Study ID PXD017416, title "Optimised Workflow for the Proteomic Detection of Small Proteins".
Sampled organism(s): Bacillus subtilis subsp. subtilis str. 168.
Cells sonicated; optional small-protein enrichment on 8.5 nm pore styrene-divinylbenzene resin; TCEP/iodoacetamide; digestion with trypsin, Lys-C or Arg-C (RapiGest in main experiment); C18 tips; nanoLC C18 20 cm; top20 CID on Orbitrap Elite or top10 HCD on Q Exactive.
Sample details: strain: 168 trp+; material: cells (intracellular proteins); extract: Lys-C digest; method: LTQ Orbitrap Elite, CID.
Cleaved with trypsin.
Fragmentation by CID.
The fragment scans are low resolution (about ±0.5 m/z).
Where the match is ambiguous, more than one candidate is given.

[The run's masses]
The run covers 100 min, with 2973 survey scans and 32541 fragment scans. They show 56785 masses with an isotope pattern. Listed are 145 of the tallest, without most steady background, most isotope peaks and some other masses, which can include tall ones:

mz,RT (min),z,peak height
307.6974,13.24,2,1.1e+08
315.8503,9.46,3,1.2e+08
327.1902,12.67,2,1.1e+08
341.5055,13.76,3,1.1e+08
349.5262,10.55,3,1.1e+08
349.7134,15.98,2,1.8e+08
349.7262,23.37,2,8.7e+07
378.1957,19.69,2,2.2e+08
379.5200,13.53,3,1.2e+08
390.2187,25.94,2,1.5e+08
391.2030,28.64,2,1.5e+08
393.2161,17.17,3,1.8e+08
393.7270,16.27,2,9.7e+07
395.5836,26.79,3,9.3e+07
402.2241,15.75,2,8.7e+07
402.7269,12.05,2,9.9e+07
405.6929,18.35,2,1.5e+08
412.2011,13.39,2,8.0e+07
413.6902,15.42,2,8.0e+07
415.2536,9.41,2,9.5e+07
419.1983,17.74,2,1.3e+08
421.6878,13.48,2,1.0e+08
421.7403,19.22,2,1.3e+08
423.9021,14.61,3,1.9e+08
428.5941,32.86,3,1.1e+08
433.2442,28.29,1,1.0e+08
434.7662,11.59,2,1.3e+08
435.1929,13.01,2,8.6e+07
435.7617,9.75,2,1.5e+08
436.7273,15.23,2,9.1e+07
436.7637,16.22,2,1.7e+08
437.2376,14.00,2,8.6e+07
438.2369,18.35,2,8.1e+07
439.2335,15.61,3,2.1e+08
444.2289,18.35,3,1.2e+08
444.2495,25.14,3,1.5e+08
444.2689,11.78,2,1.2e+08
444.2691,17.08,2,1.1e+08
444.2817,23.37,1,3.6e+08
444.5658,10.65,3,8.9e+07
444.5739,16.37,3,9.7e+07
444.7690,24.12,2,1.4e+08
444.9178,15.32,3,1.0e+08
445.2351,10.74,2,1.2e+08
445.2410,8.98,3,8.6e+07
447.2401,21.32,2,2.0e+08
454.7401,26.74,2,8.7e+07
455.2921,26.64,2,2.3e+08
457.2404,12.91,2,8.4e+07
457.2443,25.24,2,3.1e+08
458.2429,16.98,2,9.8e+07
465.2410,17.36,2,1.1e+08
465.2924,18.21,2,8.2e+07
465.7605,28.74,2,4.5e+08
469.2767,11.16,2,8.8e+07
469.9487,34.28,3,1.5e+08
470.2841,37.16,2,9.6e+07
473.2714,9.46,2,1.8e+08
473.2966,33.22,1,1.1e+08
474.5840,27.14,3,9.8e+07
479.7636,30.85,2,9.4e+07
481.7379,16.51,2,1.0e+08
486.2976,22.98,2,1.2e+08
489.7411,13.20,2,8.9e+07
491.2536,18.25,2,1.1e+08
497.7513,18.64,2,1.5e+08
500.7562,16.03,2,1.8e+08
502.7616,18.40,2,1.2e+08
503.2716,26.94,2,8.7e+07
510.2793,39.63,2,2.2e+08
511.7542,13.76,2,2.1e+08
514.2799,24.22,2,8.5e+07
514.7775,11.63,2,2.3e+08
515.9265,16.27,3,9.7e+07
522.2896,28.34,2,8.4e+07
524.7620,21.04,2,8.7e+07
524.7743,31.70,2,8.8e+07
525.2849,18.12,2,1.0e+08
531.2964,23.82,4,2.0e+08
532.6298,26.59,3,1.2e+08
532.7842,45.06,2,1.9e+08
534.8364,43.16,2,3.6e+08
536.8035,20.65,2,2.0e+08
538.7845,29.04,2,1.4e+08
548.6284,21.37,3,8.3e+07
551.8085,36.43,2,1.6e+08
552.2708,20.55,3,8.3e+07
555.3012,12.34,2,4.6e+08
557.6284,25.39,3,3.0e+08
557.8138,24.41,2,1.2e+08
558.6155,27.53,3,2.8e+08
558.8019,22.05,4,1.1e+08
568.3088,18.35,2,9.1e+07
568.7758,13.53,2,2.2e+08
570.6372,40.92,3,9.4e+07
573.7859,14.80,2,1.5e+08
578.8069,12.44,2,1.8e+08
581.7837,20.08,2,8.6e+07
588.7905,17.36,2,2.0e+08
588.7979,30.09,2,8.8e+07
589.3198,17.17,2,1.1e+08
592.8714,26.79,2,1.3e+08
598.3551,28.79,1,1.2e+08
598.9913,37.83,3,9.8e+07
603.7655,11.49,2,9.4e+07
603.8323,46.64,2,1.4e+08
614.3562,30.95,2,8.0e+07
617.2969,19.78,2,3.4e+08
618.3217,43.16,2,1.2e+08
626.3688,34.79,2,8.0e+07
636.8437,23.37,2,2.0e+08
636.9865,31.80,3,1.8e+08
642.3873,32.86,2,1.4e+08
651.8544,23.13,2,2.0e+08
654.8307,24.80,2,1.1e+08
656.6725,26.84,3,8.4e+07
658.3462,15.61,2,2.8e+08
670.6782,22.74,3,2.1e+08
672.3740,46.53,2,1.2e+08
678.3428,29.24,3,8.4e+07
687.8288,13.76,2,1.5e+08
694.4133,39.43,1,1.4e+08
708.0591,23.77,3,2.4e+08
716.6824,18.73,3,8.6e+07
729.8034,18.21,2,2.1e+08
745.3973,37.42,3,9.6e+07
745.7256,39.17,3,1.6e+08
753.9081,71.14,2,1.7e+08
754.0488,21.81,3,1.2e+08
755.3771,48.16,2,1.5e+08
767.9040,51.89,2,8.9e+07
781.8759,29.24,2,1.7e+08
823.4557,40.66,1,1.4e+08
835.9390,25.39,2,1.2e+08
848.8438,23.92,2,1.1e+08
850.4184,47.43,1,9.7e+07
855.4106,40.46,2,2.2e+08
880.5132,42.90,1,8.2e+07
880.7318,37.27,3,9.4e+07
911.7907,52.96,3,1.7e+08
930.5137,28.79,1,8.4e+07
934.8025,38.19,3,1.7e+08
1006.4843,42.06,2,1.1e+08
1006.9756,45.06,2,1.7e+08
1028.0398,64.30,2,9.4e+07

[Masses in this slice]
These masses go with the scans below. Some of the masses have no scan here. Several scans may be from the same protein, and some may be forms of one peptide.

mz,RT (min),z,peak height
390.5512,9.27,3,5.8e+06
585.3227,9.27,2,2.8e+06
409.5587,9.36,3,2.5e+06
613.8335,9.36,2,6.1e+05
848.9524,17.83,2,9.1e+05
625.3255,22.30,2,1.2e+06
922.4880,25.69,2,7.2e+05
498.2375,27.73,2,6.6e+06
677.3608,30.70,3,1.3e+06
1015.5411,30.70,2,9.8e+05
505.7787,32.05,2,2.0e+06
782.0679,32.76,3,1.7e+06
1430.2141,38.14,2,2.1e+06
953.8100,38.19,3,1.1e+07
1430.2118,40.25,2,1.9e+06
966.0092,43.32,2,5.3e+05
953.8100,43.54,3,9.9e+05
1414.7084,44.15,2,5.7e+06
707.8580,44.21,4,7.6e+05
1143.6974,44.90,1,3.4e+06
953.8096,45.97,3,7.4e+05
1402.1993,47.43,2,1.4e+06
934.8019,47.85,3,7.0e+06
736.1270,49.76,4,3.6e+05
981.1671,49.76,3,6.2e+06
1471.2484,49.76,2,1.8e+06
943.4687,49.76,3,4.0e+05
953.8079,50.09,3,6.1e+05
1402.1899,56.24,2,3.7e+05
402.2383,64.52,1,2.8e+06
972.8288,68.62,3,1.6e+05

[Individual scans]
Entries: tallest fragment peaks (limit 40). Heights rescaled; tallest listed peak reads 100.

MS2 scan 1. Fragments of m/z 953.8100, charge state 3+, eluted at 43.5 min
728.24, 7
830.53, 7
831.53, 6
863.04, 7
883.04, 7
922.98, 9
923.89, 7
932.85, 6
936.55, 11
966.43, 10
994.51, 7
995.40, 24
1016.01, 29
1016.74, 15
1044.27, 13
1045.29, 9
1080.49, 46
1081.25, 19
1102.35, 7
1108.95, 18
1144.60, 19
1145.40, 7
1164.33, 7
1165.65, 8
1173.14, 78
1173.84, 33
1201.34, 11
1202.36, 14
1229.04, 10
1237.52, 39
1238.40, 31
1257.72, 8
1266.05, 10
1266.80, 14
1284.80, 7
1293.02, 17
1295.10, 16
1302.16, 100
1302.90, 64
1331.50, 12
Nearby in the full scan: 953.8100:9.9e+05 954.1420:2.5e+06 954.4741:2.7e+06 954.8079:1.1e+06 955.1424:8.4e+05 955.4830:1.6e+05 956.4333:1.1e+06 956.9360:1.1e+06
Interpreted peaks: nothing assigned
Rank 1: none found

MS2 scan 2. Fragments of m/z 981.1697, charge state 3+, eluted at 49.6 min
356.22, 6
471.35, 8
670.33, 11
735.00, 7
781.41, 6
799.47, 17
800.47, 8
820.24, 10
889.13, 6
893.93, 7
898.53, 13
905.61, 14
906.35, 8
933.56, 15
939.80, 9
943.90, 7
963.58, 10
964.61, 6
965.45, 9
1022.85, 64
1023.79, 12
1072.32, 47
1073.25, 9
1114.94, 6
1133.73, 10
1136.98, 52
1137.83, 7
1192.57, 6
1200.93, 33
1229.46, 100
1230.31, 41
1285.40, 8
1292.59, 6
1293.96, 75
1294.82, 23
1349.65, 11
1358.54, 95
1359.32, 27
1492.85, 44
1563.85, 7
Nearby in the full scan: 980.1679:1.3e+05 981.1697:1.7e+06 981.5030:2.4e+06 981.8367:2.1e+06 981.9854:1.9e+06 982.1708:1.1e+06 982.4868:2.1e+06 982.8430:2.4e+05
Interpreted peaks: 735.00 y14++, 905.61 y17++, 1022.85 y19++, 1072.32 y20++, 1136.98 y21++, 1200.93 y22++, 1229.46 y23++, 820.24 y23+++, 1293.96 y24++, 1358.54 y25++, 943.90 y26+++, 356.22 b3, 670.33 b6, 799.47 b7, 898.53 b8, 965.45 b17++, 1292.59 b24++, 781.41 b7-H2O, 1349.65 y25-H2O++ or y25-NH3++, 800.47 b7 isotope
Rank 1: (+26.02)-SLEEGQEVSFEIVEGNRGPQASNVVKL (prob. 35%); or something unlisted (prob. 65%)

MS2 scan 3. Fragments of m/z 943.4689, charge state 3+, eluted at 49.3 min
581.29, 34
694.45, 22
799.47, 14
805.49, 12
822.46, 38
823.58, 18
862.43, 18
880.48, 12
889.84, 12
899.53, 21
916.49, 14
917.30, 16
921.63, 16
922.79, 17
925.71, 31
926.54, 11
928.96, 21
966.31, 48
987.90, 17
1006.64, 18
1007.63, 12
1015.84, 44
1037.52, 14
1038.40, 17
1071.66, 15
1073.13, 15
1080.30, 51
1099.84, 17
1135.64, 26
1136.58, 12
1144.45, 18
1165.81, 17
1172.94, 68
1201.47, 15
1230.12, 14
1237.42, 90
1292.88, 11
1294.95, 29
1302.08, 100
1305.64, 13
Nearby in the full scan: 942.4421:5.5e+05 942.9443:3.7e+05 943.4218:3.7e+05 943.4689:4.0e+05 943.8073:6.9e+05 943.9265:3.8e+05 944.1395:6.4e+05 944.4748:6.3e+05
Interpreted peaks: 899.53 y9, 922.79 y17++, 966.31 y18++, 1015.84 y19++, 1080.30 y20++, 1144.45 y21++, 1172.94 y22++, 1237.42 y23++, 1302.08 y24++, 799.47 b7, 1037.52 y10-H2O, 1006.64 y19-H2O++, 880.48 b8-H2O
Rank 1: (+26.02)-SLEEGQEVSFEIVEGNRGPQASNVVK (prob. 30%); or something unlisted (prob. 70%)

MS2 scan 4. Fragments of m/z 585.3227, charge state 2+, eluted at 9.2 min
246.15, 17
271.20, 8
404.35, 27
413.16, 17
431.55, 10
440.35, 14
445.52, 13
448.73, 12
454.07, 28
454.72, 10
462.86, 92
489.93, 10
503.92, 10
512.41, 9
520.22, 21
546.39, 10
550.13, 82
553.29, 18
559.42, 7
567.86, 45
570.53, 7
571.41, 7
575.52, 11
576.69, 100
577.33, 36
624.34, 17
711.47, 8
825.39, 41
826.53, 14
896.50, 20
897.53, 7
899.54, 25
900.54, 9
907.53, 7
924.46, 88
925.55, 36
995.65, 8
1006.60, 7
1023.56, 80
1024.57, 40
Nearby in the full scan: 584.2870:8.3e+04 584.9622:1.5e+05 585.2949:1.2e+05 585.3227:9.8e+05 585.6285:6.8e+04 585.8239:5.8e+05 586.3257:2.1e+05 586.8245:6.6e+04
Interpreted peaks: 246.15 y2, 546.39 y5, 899.54 y9, 271.20 b2, 553.29 b5, 624.34 b6, 711.47 b7, 825.39 b8, 924.46 b9, 462.86 b9++, 1023.56 b10, 512.41 b10++, 907.53 b9-NH3, 1006.60 b10-NH3, 896.50 a9, 576.69 prec-H2O++, 826.53 b8 isotope, 900.54 y9 isotope, 925.55 b9 isotope, 1024.57 b10 isotope
Rank 1: NRGPQASNVVK (prob. 99%)

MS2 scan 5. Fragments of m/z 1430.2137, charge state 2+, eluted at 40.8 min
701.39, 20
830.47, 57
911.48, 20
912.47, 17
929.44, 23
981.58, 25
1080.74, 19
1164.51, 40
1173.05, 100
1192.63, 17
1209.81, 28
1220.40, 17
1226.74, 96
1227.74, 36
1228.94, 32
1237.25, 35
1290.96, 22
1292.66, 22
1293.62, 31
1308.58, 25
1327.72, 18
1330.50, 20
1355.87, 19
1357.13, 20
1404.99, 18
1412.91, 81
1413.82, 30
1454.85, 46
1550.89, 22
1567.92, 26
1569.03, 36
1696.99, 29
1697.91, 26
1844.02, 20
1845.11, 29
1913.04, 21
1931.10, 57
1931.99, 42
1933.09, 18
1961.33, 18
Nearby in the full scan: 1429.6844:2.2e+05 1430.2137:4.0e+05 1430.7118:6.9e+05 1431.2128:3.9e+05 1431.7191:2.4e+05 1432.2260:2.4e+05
Interpreted peaks: 1226.74 y12, 1355.87 y13, 1454.85 y14, 1567.92 y15, 1696.99 y16, 1844.02 y17, 1931.10 y18, 1173.05 y22++, 1237.25 y23++, 1330.50 y24++, 701.39 b6, 830.47 b7, 929.44 b8, 1292.66 b11, 1209.81 y12-NH3, 1550.89 y15-NH3, 1913.04 y18-H2O, 911.48 b8-H2O, 1227.74 y12 isotope, 1697.91 y16 isotope, 1931.99 y18 isotope
Rank 1: SLE(+57.02)EGQEVSFEIVEGNRGPQASNVVK (prob. 35%); or (+57.02)-SLEEGQEVSFEIVEGNRGPQASNVVK (prob. 30%); or something unlisted (prob. 35%)

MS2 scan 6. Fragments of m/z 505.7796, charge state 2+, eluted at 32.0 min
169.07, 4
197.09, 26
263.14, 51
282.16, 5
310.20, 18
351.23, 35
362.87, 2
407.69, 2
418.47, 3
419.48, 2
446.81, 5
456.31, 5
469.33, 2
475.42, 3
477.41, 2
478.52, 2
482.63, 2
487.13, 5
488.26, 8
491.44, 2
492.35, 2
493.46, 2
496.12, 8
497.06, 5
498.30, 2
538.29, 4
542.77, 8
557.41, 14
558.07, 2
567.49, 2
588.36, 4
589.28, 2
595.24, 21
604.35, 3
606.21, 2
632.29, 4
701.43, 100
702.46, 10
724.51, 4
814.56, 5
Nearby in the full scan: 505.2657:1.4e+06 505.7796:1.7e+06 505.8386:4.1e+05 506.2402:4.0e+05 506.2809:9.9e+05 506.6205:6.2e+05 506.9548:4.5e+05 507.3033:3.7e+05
Interpreted peaks: 475.42 y4, 604.35 y5, 701.43 y6, 351.23 y6++, 814.56 y7, 197.09 b2, 310.20 b3, 169.07 a2, 282.16 a3, 702.46 y6 isotope
Rank 1: (+26.02)-LGIPEAEQK (prob. 85%); or something unlisted (prob. 15%)

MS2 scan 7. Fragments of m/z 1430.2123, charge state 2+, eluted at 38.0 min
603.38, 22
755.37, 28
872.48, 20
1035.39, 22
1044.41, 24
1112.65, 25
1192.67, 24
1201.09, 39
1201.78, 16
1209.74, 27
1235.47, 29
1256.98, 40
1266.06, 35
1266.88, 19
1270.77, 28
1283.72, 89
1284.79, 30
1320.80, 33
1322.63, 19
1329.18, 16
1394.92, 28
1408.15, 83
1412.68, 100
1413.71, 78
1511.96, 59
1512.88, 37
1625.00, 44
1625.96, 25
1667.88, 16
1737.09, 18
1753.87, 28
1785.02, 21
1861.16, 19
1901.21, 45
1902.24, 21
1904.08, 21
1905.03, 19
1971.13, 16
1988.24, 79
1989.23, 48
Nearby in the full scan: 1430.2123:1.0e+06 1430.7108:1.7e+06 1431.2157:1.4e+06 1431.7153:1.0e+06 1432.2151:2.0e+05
Interpreted peaks: nothing assigned
Rank 1: none found

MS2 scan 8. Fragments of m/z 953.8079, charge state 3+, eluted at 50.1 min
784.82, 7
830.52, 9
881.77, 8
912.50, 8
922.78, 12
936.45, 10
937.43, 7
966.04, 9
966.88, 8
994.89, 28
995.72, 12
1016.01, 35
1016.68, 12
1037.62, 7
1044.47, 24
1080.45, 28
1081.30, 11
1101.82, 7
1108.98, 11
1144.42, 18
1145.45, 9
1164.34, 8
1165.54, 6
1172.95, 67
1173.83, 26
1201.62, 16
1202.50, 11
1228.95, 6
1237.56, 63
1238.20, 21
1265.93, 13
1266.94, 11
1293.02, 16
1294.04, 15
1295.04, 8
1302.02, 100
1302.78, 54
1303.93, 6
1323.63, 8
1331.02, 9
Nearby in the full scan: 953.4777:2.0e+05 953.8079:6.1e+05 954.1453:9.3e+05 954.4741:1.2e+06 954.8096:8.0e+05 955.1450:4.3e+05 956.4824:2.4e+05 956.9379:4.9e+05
Interpreted peaks: 784.82 y15++, 922.78 y17++, 966.04 y18++, 1016.01 y19++, 1080.45 y20++, 1144.42 y21++, 1172.95 y22++, 1237.56 y23++, 1302.02 y24++, 830.52 b7, 1016.68 b9, 1037.62 y10-H2O, 912.50 b8-NH3
Rank 1: (+57.02)-SLEEGQEVSFEIVEGNRGPQASNVVK (prob. 25%); or SLEE(+57.02)GQEVSFEIVEGNRGPQASNVVK (prob. 5%); or SLE(+57.02)EGQEVSFEIVEGNRGPQASNVVK (prob. 5%); or something unlisted (prob. 65%)

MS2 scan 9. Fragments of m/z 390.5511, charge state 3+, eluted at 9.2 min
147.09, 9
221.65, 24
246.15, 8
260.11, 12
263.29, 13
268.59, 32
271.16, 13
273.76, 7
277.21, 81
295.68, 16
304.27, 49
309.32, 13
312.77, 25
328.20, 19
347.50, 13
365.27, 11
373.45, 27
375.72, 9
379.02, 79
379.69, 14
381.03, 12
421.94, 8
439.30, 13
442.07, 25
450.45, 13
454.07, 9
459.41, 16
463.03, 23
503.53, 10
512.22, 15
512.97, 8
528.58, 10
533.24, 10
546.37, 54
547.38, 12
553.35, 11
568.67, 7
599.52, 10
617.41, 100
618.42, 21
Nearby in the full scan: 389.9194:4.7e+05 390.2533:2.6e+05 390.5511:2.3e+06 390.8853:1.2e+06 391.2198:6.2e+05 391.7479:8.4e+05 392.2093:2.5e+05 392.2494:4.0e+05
Same neutral mass as scan 4, in a different charge state and at about the same time. The peaks in common include scan 4's b2, b5, b9++, b10++, y2 and y5.
Interpreted peaks: 147.09 y1, 246.15 y2, 459.41 y4, 546.37 y5, 273.76 y5++, 617.41 y6, 309.32 y6++, 373.45 y7++, 421.94 y8++, 450.45 y9++, 528.58 y10++, 271.16 b2, 328.20 b3, 553.35 b5, 277.21 b5++, 312.77 b6++, 463.03 b9++, 512.22 b10++, 547.38 y5 isotope, 618.42 y6 isotope
Rank 1: NRGPQASNVVK (prob. 99%)

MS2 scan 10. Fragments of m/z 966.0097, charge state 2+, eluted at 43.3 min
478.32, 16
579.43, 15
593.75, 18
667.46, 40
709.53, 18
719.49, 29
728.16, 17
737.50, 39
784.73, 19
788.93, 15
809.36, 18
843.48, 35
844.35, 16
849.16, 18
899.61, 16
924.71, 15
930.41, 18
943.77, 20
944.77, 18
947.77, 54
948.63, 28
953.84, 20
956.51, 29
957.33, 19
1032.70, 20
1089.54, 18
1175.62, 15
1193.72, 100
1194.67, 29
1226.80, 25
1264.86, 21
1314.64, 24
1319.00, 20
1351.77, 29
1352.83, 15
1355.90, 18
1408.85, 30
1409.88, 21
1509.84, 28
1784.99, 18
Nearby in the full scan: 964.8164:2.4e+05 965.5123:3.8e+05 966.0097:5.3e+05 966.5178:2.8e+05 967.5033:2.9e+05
Compared with scan 9, the neutral mass is about 761.37 Da heavier. Moved by the same mass, divided by the ion's charge: scan 9's b2 to 1032.70 (b9 here), b3 to 1089.54 (b10 here), b5 to 1314.64 (b12 here), b9++ to 843.48 (b16++ here).
Interpreted peaks: 899.61 y9, 1226.80 y12, 1355.90 y13, 784.73 y15++, 849.16 y16++, 1032.70 b9, 1089.54 b10, 1314.64 b12, 843.48 b16++, 1784.99 b17, 728.16 y14++ or b14-H2O++
Rank 1: SFEIVEGNRGPQASNVVK (prob. 90%)

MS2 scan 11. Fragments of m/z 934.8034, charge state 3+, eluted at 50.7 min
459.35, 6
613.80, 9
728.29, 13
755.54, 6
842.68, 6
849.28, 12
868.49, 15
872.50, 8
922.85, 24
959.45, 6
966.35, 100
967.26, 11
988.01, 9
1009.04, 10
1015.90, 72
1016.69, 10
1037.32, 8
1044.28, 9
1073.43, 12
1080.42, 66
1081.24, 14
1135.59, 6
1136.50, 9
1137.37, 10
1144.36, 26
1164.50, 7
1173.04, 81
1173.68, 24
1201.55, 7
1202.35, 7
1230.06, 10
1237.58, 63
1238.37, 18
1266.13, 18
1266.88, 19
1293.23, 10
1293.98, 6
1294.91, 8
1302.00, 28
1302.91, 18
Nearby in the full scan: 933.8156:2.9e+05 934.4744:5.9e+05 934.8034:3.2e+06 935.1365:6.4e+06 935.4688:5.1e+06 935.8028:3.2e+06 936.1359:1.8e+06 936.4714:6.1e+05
Interpreted peaks: 842.68 y8, 613.80 y12++, 849.28 y16++, 922.85 y17++, 966.35 y18++, 1015.90 y19++, 1080.42 y20++, 1144.36 y21++, 1237.58 y23++, 1302.00 y24++, 868.49 y24+++, 872.50 b8, 959.45 b9, 1230.06 b23++, 728.29 y14++ or y7-NH3, 1173.04 y22++ or b22++
Rank 1: SLEEGQEVSFEIVEGNRGPQASNVVK (prob. 99%)

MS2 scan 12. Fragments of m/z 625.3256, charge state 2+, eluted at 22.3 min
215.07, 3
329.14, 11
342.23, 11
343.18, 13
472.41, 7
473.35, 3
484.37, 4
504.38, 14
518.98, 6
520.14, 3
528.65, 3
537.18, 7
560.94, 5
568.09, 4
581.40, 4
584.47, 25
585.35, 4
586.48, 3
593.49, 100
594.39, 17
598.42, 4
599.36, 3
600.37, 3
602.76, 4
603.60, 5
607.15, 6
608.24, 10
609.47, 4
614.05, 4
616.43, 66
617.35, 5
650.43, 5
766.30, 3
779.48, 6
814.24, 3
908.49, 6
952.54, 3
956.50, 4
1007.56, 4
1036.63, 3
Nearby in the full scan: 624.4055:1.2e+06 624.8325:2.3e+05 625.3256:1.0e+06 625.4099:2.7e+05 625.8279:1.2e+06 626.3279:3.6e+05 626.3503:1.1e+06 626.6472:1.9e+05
Interpreted peaks: 537.18 y4, 650.43 y5, 779.48 y6, 908.49 y7, 1007.56 y8, 504.38 y8++, 560.94 y9++, 342.23 b3, 600.37 b5, 956.50 b8, 616.43 prec-H2O++
Rank 1: EIVEEISRM(+15.99)K (prob. 99%)

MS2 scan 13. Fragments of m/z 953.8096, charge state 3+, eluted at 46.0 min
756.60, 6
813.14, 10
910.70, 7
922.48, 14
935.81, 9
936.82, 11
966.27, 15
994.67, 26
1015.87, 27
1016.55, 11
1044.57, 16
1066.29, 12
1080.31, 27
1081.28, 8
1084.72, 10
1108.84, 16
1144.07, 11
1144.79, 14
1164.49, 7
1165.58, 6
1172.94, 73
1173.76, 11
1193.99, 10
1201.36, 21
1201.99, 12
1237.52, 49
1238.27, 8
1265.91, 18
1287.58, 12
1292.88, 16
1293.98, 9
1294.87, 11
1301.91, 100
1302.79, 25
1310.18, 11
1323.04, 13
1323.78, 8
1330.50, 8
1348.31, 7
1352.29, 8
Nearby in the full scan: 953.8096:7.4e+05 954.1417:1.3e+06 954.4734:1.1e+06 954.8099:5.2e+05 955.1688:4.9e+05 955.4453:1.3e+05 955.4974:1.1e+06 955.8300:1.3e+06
Interpreted peaks: nothing assigned
Rank 1: unknown

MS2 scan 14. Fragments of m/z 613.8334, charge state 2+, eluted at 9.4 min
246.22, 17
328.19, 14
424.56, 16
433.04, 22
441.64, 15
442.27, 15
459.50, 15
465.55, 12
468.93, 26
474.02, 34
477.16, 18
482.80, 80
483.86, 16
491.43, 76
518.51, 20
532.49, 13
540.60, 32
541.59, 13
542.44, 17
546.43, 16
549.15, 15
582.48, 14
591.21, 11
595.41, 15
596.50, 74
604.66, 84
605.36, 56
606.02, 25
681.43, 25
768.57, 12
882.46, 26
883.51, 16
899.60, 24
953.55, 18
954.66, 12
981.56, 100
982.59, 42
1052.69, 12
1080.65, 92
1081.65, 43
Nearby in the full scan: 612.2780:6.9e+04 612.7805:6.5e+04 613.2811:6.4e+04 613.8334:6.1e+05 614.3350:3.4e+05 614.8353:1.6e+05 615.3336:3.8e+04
Relative to scan 9, this peptide measures about 57.02 Da heavier. Recurring here: that scan's y2, y4 and y5. Shifted by that mass, divided by the ion's charge: scan 9's b2 to 328.19 (b3 here), b9++ to 491.43 (b10++ here).
Interpreted peaks: 246.22 y2, 459.50 y4, 546.43 y5, 899.60 y9, 328.19 b3, 681.43 b7, 768.57 b8, 882.46 b9, 981.56 b10, 491.43 b10++, 1080.65 b11, 953.55 a10, 1052.69 a11, 604.66 prec-H2O++, 883.51 b9 isotope, 982.59 b10 isotope, 1081.65 b11 isotope
Rank 1: GNRGPQASNVVK (prob. 99%)

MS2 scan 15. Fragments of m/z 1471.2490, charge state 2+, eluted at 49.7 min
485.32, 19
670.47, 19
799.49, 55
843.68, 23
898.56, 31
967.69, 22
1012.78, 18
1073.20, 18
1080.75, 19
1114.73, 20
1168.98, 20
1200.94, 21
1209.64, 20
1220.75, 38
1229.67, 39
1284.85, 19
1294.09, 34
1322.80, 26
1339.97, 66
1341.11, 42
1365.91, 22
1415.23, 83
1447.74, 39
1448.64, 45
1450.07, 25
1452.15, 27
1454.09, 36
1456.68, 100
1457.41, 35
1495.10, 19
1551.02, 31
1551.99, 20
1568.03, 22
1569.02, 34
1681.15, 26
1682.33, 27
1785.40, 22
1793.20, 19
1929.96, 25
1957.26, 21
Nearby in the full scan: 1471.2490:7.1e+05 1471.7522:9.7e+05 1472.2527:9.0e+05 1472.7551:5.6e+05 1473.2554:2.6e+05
Interpreted peaks: 1012.78 y10, 1168.98 y11, 1339.97 y13, 1568.03 y15, 1681.15 y16, 1957.26 y18, 1200.94 y22++, 1294.09 y24++, 485.32 b4, 670.47 b6, 799.49 b7, 898.56 b8, 1929.96 b17, 1322.80 y13-NH3, 1793.20 y17-NH3, 1284.85 y24-H2O++, 967.69 b9-H2O, 1114.73 b10-H2O, 1341.11 y13 isotope, 1682.33 y16 isotope
Rank 1: (+26.02)-SLEEGQEVSFEIVEGNRGPQASNVVKL (prob. 40%); or something unlisted (prob. 60%)

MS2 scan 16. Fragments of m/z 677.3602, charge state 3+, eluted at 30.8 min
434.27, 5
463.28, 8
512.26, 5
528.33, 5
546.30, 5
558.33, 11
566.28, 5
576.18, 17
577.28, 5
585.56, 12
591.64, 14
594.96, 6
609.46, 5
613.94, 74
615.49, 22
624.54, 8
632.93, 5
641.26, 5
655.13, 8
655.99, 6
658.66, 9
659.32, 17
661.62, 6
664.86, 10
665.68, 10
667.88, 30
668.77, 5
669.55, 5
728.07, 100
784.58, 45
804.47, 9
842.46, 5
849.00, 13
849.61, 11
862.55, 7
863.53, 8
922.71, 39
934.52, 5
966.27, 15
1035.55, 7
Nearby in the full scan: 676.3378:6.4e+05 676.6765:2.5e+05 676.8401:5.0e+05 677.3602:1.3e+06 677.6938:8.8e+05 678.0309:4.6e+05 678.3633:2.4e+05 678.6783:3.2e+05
Compared with scan 11, the neutral mass is about 772.33 Da lighter. Recurring here: scan 11's y8, y12++, y16++, y17++ and y18++.
Interpreted peaks: 546.30 y5, 842.46 y8, 585.56 y11++, 613.94 y12++, 728.07 y14++, 784.58 y15++, 849.00 y16++, 922.71 y17++, 615.49 y17+++, 966.27 y18++, 463.28 b4, 804.47 b7, 594.96 b11++, 558.33 b5-H2O
Rank 1: VSFEIVEGNRGPQASNVVK (prob. 99%)

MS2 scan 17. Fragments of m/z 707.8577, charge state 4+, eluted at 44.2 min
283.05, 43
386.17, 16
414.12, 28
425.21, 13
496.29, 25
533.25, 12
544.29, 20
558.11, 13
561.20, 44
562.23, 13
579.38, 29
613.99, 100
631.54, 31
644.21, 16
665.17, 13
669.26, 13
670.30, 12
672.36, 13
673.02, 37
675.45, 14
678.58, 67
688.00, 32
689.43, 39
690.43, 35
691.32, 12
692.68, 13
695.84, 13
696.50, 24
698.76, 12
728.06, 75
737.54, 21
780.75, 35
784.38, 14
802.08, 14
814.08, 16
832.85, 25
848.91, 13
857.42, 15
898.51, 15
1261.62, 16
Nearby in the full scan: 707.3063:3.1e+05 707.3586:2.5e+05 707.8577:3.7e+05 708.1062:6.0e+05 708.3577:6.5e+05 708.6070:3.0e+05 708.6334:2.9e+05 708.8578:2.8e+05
Interpreted peaks: 613.99 y12++, 678.58 y13++, 728.06 y14++, 784.38 y15++, 848.91 y16++, 898.51 b8, 1261.62 b11, 631.54 b11++, 688.00 b12++, 737.54 b13++, 802.08 b14++
Rank 1: (+26.02)-SLEEGQEVSFEIVEGNRGPQASNVVK (prob. 25%); or something unlisted (prob. 75%)

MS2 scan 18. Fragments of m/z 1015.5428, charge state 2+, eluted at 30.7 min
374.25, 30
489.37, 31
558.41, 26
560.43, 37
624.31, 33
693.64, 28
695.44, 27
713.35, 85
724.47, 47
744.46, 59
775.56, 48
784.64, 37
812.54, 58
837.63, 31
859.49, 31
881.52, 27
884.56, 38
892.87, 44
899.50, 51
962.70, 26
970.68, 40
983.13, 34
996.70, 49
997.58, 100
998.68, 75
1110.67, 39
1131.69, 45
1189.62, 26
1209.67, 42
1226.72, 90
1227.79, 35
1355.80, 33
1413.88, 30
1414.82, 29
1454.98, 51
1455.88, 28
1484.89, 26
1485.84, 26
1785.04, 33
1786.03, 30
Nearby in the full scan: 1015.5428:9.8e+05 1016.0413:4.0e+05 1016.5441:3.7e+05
Compared with scan 10, the neutral mass is about 99.07 Da heavier. Shared peaks include scan 10's y9, y12, y13 and y15++. Moved by the same mass: that scan's b9 to 1131.69 (b10 here), b12 to 1413.88 (b13 here).
Interpreted peaks: 899.50 y9, 1226.72 y12, 1355.80 y13, 1454.98 y14, 784.64 y15++, 1131.69 b10, 1413.88 b13, 1484.89 b14, 1785.04 b17, 881.52 y9-H2O, 558.41 b5-H2O, 1227.79 y12 isotope, 1414.82 b13 isotope, 1455.88 y14 isotope, 1485.84 b14 isotope, 1786.03 b17 isotope
Rank 1: VSFEIVEGNRGPQASNVVK (prob. 90%)

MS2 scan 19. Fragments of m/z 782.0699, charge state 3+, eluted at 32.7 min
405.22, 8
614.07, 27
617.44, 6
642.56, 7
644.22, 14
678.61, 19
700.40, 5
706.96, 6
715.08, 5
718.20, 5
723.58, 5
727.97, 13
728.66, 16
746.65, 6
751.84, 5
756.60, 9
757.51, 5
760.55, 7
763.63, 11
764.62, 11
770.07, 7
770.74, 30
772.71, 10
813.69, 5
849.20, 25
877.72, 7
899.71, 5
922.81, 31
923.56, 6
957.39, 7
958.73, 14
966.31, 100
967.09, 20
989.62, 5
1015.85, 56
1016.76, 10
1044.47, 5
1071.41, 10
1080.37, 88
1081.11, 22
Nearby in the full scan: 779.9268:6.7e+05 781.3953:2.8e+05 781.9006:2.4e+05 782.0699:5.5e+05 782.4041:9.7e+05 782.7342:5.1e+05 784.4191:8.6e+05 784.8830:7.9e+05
Compared with scan 16, this peptide measures about 314.13 Da heavier. Recurring here: scan 16's y12++, y14++, y16++, y17++ and y18++. Shifted by that mass, divided by the ion's charge: scan 16's b11++ to 751.84 (b14++ here).
Interpreted peaks: 617.44 y6, 614.07 y12++, 678.61 y13++, 727.97 y14++, 849.20 y16++, 922.81 y17++, 966.31 y18++, 1015.85 y19++, 1080.37 y20++, 989.62 b9, 723.58 b13++, 751.84 b14++
Rank 1: GQEVSFEIVEGNRGPQASNVVK (prob. 99%)

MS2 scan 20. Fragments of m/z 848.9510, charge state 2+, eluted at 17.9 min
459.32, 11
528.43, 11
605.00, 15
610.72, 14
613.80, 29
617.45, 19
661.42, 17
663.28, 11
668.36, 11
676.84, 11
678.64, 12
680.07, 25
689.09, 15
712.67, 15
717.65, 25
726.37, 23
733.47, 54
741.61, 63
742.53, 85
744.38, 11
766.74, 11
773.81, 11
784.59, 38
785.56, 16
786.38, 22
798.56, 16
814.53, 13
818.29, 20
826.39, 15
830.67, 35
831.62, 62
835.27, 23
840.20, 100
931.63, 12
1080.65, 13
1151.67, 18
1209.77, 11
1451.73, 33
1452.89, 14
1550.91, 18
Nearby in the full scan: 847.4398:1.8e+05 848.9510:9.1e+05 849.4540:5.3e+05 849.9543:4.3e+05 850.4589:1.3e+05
Against scan 10, this peptide measures about 234.12 Da lighter. Recurring here: scan 10's y15++. Moved by the same mass: that scan's b9 to 798.56 (b7 here), b12 to 1080.65 (b10 here), b17 to 1550.91 (b15 here).
Interpreted peaks: 459.32 y4, 617.45 y6, 678.64 y13++, 784.59 y15++, 798.56 b7, 1080.65 b10, 1151.67 b11, 1451.73 b14, 1550.91 b15, 1209.77 y12-NH3, 605.00 y12-H2O++, 528.43 b5 or y5-H2O, 840.20 prec-H2O++, 1452.89 b14 isotope
Rank 1: EIVEGNRGPQASNVVK (prob. 99%)

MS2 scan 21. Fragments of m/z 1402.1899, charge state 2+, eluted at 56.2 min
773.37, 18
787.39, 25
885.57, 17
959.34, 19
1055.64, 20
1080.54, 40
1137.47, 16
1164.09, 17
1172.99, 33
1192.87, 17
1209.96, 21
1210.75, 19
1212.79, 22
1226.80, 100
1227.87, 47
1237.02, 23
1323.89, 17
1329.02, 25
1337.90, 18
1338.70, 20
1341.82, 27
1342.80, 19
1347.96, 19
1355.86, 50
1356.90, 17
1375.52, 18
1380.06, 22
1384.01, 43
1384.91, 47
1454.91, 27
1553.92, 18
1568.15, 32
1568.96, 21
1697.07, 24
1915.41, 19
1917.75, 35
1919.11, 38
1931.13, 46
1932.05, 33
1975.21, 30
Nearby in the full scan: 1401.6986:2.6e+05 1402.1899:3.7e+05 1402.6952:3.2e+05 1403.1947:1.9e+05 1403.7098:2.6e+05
Interpreted peaks: 1055.64 y10, 1226.80 y12, 1355.86 y13, 1454.91 y14, 1568.15 y15, 1697.07 y16, 1931.13 y18, 1080.54 y20++, 1337.90 y13-H2O, 1172.99 y22++ or b22++, 1227.87 y12 isotope, 1356.90 y13 isotope, 1568.96 y15 isotope, 1932.05 y18 isotope
Rank 1: SLEEGQ(+0.98)EVSFEIVEGNRGPQASNVVK (prob. 35%); or SLEEGQEVSFEIVEGNRGPQASNVVK with an M+1 precursor (prob. 10%); or SLEEGQEVSFEIVEGN(+0.98)RGPQASNVVK (prob. 10%); or something unlisted (prob. 45%)

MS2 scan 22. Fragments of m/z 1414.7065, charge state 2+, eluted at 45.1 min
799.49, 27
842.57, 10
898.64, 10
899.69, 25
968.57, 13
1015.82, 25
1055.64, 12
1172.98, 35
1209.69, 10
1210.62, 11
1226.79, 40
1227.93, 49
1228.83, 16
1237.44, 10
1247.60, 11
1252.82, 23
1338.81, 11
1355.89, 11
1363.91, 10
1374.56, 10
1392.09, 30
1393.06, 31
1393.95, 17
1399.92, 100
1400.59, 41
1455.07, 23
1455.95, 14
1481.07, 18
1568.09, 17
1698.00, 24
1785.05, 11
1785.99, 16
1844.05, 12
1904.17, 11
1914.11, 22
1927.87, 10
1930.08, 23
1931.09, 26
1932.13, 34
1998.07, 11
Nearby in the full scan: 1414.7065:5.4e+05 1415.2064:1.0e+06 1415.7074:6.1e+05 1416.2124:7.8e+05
Interpreted peaks: 842.57 y8, 899.69 y9, 1055.64 y10, 1226.79 y12, 1355.89 y13, 1455.07 y14, 1568.09 y15, 1844.05 y17, 1931.09 y18, 1015.82 y19++, 1172.98 y22++, 1237.44 y23++, 799.49 b7, 898.64 b8, 1930.08 b17, 1209.69 y12-NH3, 1338.81 y13-NH3, 1914.11 y18-NH3, 968.57 b9-NH3, 1455.95 y14 isotope, 1932.13 y18 isotope
Rank 1: (+26.02)-SLEEGQEVSFEIVEGNRGPQASNVVK (prob. 35%); or something unlisted (prob. 65%)

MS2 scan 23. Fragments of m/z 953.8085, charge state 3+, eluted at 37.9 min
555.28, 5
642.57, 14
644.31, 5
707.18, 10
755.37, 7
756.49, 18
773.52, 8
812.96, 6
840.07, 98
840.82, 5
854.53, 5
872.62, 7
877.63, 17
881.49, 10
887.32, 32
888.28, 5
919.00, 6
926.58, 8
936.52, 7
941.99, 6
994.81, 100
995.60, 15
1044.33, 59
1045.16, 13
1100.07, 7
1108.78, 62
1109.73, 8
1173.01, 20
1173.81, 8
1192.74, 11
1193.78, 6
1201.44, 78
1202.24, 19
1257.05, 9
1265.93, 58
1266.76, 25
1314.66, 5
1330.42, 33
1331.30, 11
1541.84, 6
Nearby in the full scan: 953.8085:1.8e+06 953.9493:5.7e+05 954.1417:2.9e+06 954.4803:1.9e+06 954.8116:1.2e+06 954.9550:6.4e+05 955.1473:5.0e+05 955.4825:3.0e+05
Interpreted peaks: nothing assigned
Rank 1: no confident match

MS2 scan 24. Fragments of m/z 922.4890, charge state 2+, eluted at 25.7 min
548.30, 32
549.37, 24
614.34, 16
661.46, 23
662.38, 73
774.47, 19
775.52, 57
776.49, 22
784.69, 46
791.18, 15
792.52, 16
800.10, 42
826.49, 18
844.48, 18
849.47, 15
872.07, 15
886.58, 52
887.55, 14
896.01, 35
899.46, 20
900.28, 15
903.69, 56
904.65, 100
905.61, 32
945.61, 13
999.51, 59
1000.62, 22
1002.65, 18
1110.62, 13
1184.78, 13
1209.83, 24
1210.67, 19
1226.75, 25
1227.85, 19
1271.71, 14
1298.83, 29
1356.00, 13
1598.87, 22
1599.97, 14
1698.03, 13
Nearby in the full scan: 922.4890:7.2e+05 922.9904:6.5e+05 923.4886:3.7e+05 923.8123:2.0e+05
Relative to scan 10, this peptide measures about 87.04 Da lighter. Recurring here: that scan's y9, y12, y13 and y15++. Moved by the same mass, divided by the ion's charge: that scan's b9 to 945.61 (b8 here), b10 to 1002.65 (b9 here), b16++ to 800.10 (b15++ here), b17 to 1698.03 (b16 here).
Interpreted peaks: 899.46 y9, 1226.75 y12, 1356.00 y13, 784.69 y15++, 945.61 b8, 1002.65 b9, 1298.83 b12, 1598.87 b15, 800.10 b15++, 1698.03 b16, 1209.83 b11-H2O or y12-NH3, 1599.97 b15 isotope
Rank 1: FEIVEGNRGPQASNVVK (prob. 99%)

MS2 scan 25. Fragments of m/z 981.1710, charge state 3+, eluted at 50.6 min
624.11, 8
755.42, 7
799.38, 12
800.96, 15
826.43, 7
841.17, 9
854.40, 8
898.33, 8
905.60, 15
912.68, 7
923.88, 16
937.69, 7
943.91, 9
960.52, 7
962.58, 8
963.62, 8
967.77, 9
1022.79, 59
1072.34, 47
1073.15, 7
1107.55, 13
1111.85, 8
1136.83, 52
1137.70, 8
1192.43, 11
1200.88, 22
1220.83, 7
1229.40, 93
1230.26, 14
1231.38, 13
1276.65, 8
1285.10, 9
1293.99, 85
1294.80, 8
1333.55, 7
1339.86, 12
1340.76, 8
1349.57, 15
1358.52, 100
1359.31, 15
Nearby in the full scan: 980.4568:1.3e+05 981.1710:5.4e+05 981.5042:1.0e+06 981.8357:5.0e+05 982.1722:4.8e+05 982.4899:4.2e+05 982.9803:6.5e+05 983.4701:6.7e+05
Interpreted peaks: 1339.86 y13, 841.17 y16++, 905.60 y17++, 1022.79 y19++, 1072.34 y20++, 1136.83 y21++, 1200.88 y22++, 800.96 y22+++, 1229.40 y23++, 1293.99 y24++, 1358.52 y25++, 799.38 b7, 898.33 b8, 1340.76 y13 isotope
Rank 1: (+26.02)-SLEEGQEVSFEIVEGNRGPQASNVVKL (prob. 30%); or something unlisted (prob. 70%)

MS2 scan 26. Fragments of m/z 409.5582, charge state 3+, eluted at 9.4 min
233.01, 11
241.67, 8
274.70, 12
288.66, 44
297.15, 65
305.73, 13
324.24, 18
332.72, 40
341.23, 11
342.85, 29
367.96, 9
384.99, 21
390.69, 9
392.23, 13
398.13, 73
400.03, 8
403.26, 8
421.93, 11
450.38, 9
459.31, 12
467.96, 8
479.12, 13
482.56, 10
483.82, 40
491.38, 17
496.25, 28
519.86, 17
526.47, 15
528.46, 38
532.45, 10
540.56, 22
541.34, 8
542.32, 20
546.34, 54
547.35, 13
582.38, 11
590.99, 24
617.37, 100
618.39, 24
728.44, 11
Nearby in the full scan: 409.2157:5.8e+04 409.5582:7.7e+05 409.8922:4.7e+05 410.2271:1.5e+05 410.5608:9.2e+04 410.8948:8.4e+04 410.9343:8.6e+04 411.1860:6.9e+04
The same neutral mass as scan 14, in a different charge state and at about the same time. Shared peaks include that scan's b10++, y4 and y5.
Interpreted peaks: 459.31 y4, 546.34 y5, 617.37 y6, 421.93 y8++, 450.38 y9++, 528.46 y10++, 241.67 b5++, 305.73 b6++, 341.23 b7++, 491.38 b10++, 547.35 y5 isotope, 618.39 y6 isotope
Rank 1: GNRGPQASNVVK (prob. 99%)

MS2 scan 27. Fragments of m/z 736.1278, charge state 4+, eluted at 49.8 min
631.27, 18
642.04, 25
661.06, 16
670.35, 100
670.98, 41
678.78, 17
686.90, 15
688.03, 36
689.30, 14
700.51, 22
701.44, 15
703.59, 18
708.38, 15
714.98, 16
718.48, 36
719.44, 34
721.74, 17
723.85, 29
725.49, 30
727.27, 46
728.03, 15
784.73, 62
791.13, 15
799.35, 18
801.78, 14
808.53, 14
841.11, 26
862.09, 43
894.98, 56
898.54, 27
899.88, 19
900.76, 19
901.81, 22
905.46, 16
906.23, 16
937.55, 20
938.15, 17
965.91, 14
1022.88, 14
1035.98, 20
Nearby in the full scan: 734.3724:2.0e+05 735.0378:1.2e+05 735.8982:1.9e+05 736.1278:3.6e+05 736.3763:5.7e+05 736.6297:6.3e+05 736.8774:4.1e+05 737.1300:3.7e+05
Interpreted peaks: 784.73 y15++, 841.11 y16++, 905.46 y17++, 1022.88 y19++, 799.35 b7, 898.54 b8, 670.35 b6 or y13++
Rank 1: (+26.02)-SLEEGQEVSFEIVEGNRGPQASNVVKL (prob. 25%); or something unlisted (prob. 75%)

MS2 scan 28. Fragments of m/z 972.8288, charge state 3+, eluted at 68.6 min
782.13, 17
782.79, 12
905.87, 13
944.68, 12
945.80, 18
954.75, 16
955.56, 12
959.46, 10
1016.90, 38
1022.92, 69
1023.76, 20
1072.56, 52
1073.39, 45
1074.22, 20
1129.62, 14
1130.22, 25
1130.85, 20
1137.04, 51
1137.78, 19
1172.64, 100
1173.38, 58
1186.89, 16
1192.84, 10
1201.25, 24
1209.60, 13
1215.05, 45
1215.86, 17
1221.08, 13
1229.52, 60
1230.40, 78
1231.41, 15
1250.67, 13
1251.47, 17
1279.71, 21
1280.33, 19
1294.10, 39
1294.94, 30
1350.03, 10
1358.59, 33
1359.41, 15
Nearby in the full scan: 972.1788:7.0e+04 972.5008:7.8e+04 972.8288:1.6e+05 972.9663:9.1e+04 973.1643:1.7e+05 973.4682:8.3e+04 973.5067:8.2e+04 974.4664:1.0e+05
Compared with scan 11, the neutral mass is about 114.08 Da heavier. The peaks in common include that scan's b9 and b23++. Moved by the same mass, divided by the ion's charge: scan 11's y16++ to 905.87 (y17++ here), y18++ to 1022.92 (y19++ here), y19++ to 1072.56 (y20++ here), y20++ to 1137.04 (y21++ here), y21++ to 1201.25 (y22++ here).
Interpreted peaks: 905.87 y17++, 1022.92 y19++, 1072.56 y20++, 1137.04 y21++, 1201.25 y22++, 1229.52 y23++, 1294.10 y24++, 1358.59 y25++, 959.46 b9, 1129.62 b21++, 1173.38 b22++, 1230.40 b23++, 1279.71 b24++
Rank 1: SLEEGQEVSFEIVEGN(+0.98)RGPQASNVVKL (prob. 65%); or SLEEGQEVSFEIVEGNRGPQ(+0.98)ASNVVKL (prob. 15%); or SLEEGQEVSFEIVEGNRGPQASN(+0.98)VVKL (prob. 10%)

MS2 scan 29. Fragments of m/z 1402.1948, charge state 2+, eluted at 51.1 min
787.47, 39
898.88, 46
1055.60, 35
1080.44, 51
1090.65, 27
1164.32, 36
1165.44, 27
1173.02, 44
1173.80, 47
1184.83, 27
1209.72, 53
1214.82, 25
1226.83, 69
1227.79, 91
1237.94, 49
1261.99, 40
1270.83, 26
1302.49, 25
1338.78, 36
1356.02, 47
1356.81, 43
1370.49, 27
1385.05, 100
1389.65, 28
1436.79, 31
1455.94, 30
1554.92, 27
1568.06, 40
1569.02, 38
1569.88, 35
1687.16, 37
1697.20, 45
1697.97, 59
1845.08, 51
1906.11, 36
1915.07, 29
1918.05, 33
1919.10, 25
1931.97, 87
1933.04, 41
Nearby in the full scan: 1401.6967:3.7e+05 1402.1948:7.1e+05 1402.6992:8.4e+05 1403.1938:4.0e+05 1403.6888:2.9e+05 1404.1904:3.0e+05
Interpreted peaks: 1055.60 y10, 1227.79 y12, 1356.81 y13, 1455.94 y14, 1697.97 y16, 1845.08 y17, 1931.97 y18, 1237.94 y23++, 1302.49 y24++, 1915.07 y18-NH3, 1270.83 b24-H2O++, 1933.04 y18 isotope
Rank 1: SLEEGQEVSFEIVEGN(+0.98)RGPQASNVVK (prob. 60%); or SLEEGQEVSFEIVEGNRGPQASN(+0.98)VVK (prob. 10%); or SLEEGQEVSFEIVEGNRGPQ(+0.98)ASNVVK (prob. 10%); or something unlisted (prob. 20%)

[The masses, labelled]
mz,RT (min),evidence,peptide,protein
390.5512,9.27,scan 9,NRGPQASNVVK,cspD
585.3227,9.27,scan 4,NRGPQASNVVK,cspD
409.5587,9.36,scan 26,GNRGPQASNVVK,cspD
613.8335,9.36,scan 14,GNRGPQASNVVK,cspD
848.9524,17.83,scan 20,EIVEGNRGPQASNVVK,cspD
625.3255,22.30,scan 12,EIVEEISRM(+15.99)K,sufB
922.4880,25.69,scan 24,FEIVEGNRGPQASNVVK,cspD
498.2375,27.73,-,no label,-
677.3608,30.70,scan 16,VSFEIVEGNRGPQASNVVK,cspD
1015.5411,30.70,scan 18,VSFEIVEGNRGPQASNVVK,cspD
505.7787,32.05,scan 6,(+26.02)-LGIPEAEQK,sufB
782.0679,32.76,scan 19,GQEVSFEIVEGNRGPQASNVVK,cspD
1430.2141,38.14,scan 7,no label,-
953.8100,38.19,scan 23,no label,-
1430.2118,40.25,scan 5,SLE(+57.02)EGQEVSFEIVEGNRGPQASNVVK (only a guess),"cspD, if the peptide is right"
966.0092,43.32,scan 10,SFEIVEGNRGPQASNVVK,cspD
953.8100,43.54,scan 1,no label,-
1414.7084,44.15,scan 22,(+26.02)-SLEEGQEVSFEIVEGNRGPQASNVVK (only a guess),"cspD, if the peptide is right"
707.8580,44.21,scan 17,(+26.02)-SLEEGQEVSFEIVEGNRGPQASNVVK (only a guess),"cspD, if the peptide is right"
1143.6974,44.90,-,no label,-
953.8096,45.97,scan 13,no label,-
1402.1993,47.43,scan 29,SLEEGQEVSFEIVEGN(+0.98)RGPQASNVVK (site uncertain),cspD
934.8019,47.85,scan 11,SLEEGQEVSFEIVEGNRGPQASNVVK,cspD
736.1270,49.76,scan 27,(+26.02)-SLEEGQEVSFEIVEGNRGPQASNVVKL (only a guess),"cspD, if the peptide is right"
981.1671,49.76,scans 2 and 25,(+26.02)-SLEEGQEVSFEIVEGNRGPQASNVVKL (only a guess),"cspD, if the peptide is right"
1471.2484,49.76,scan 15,(+26.02)-SLEEGQEVSFEIVEGNRGPQASNVVKL (only a guess),"cspD, if the peptide is right"
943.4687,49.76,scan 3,(+26.02)-SLEEGQEVSFEIVEGNRGPQASNVVK (only a guess),"cspD, if the peptide is right"
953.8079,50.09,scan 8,(+57.02)-SLEEGQEVSFEIVEGNRGPQASNVVK (only a guess),"cspD, if the peptide is right"
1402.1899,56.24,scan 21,SLEEGQ(+0.98)EVSFEIVEGNRGPQASNVVK (only a guess),"cspD, if the peptide is right"
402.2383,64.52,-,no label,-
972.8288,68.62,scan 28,SLEEGQEVSFEIVEGN(+0.98)RGPQASNVVKL (site uncertain),cspD

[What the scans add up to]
- Scans 4, 9, 10, 11, 14, 16, 18, 19, 20, 24, 26, 28 and 29: 9 peptides of Cold shock protein CspD (cspD, P51777). These scans cover residues 40-66 of its 66 residues. Scans 2, 3, 5, 8, 15, 17, 21, 22, 25 and 27 may belong here too.
- Scans 6 and 12: 2 peptides of Iron-sulfur cluster assembly protein SufB (sufB, O32162). These scans cover residues 32-41 and 106-114 of its 465 residues.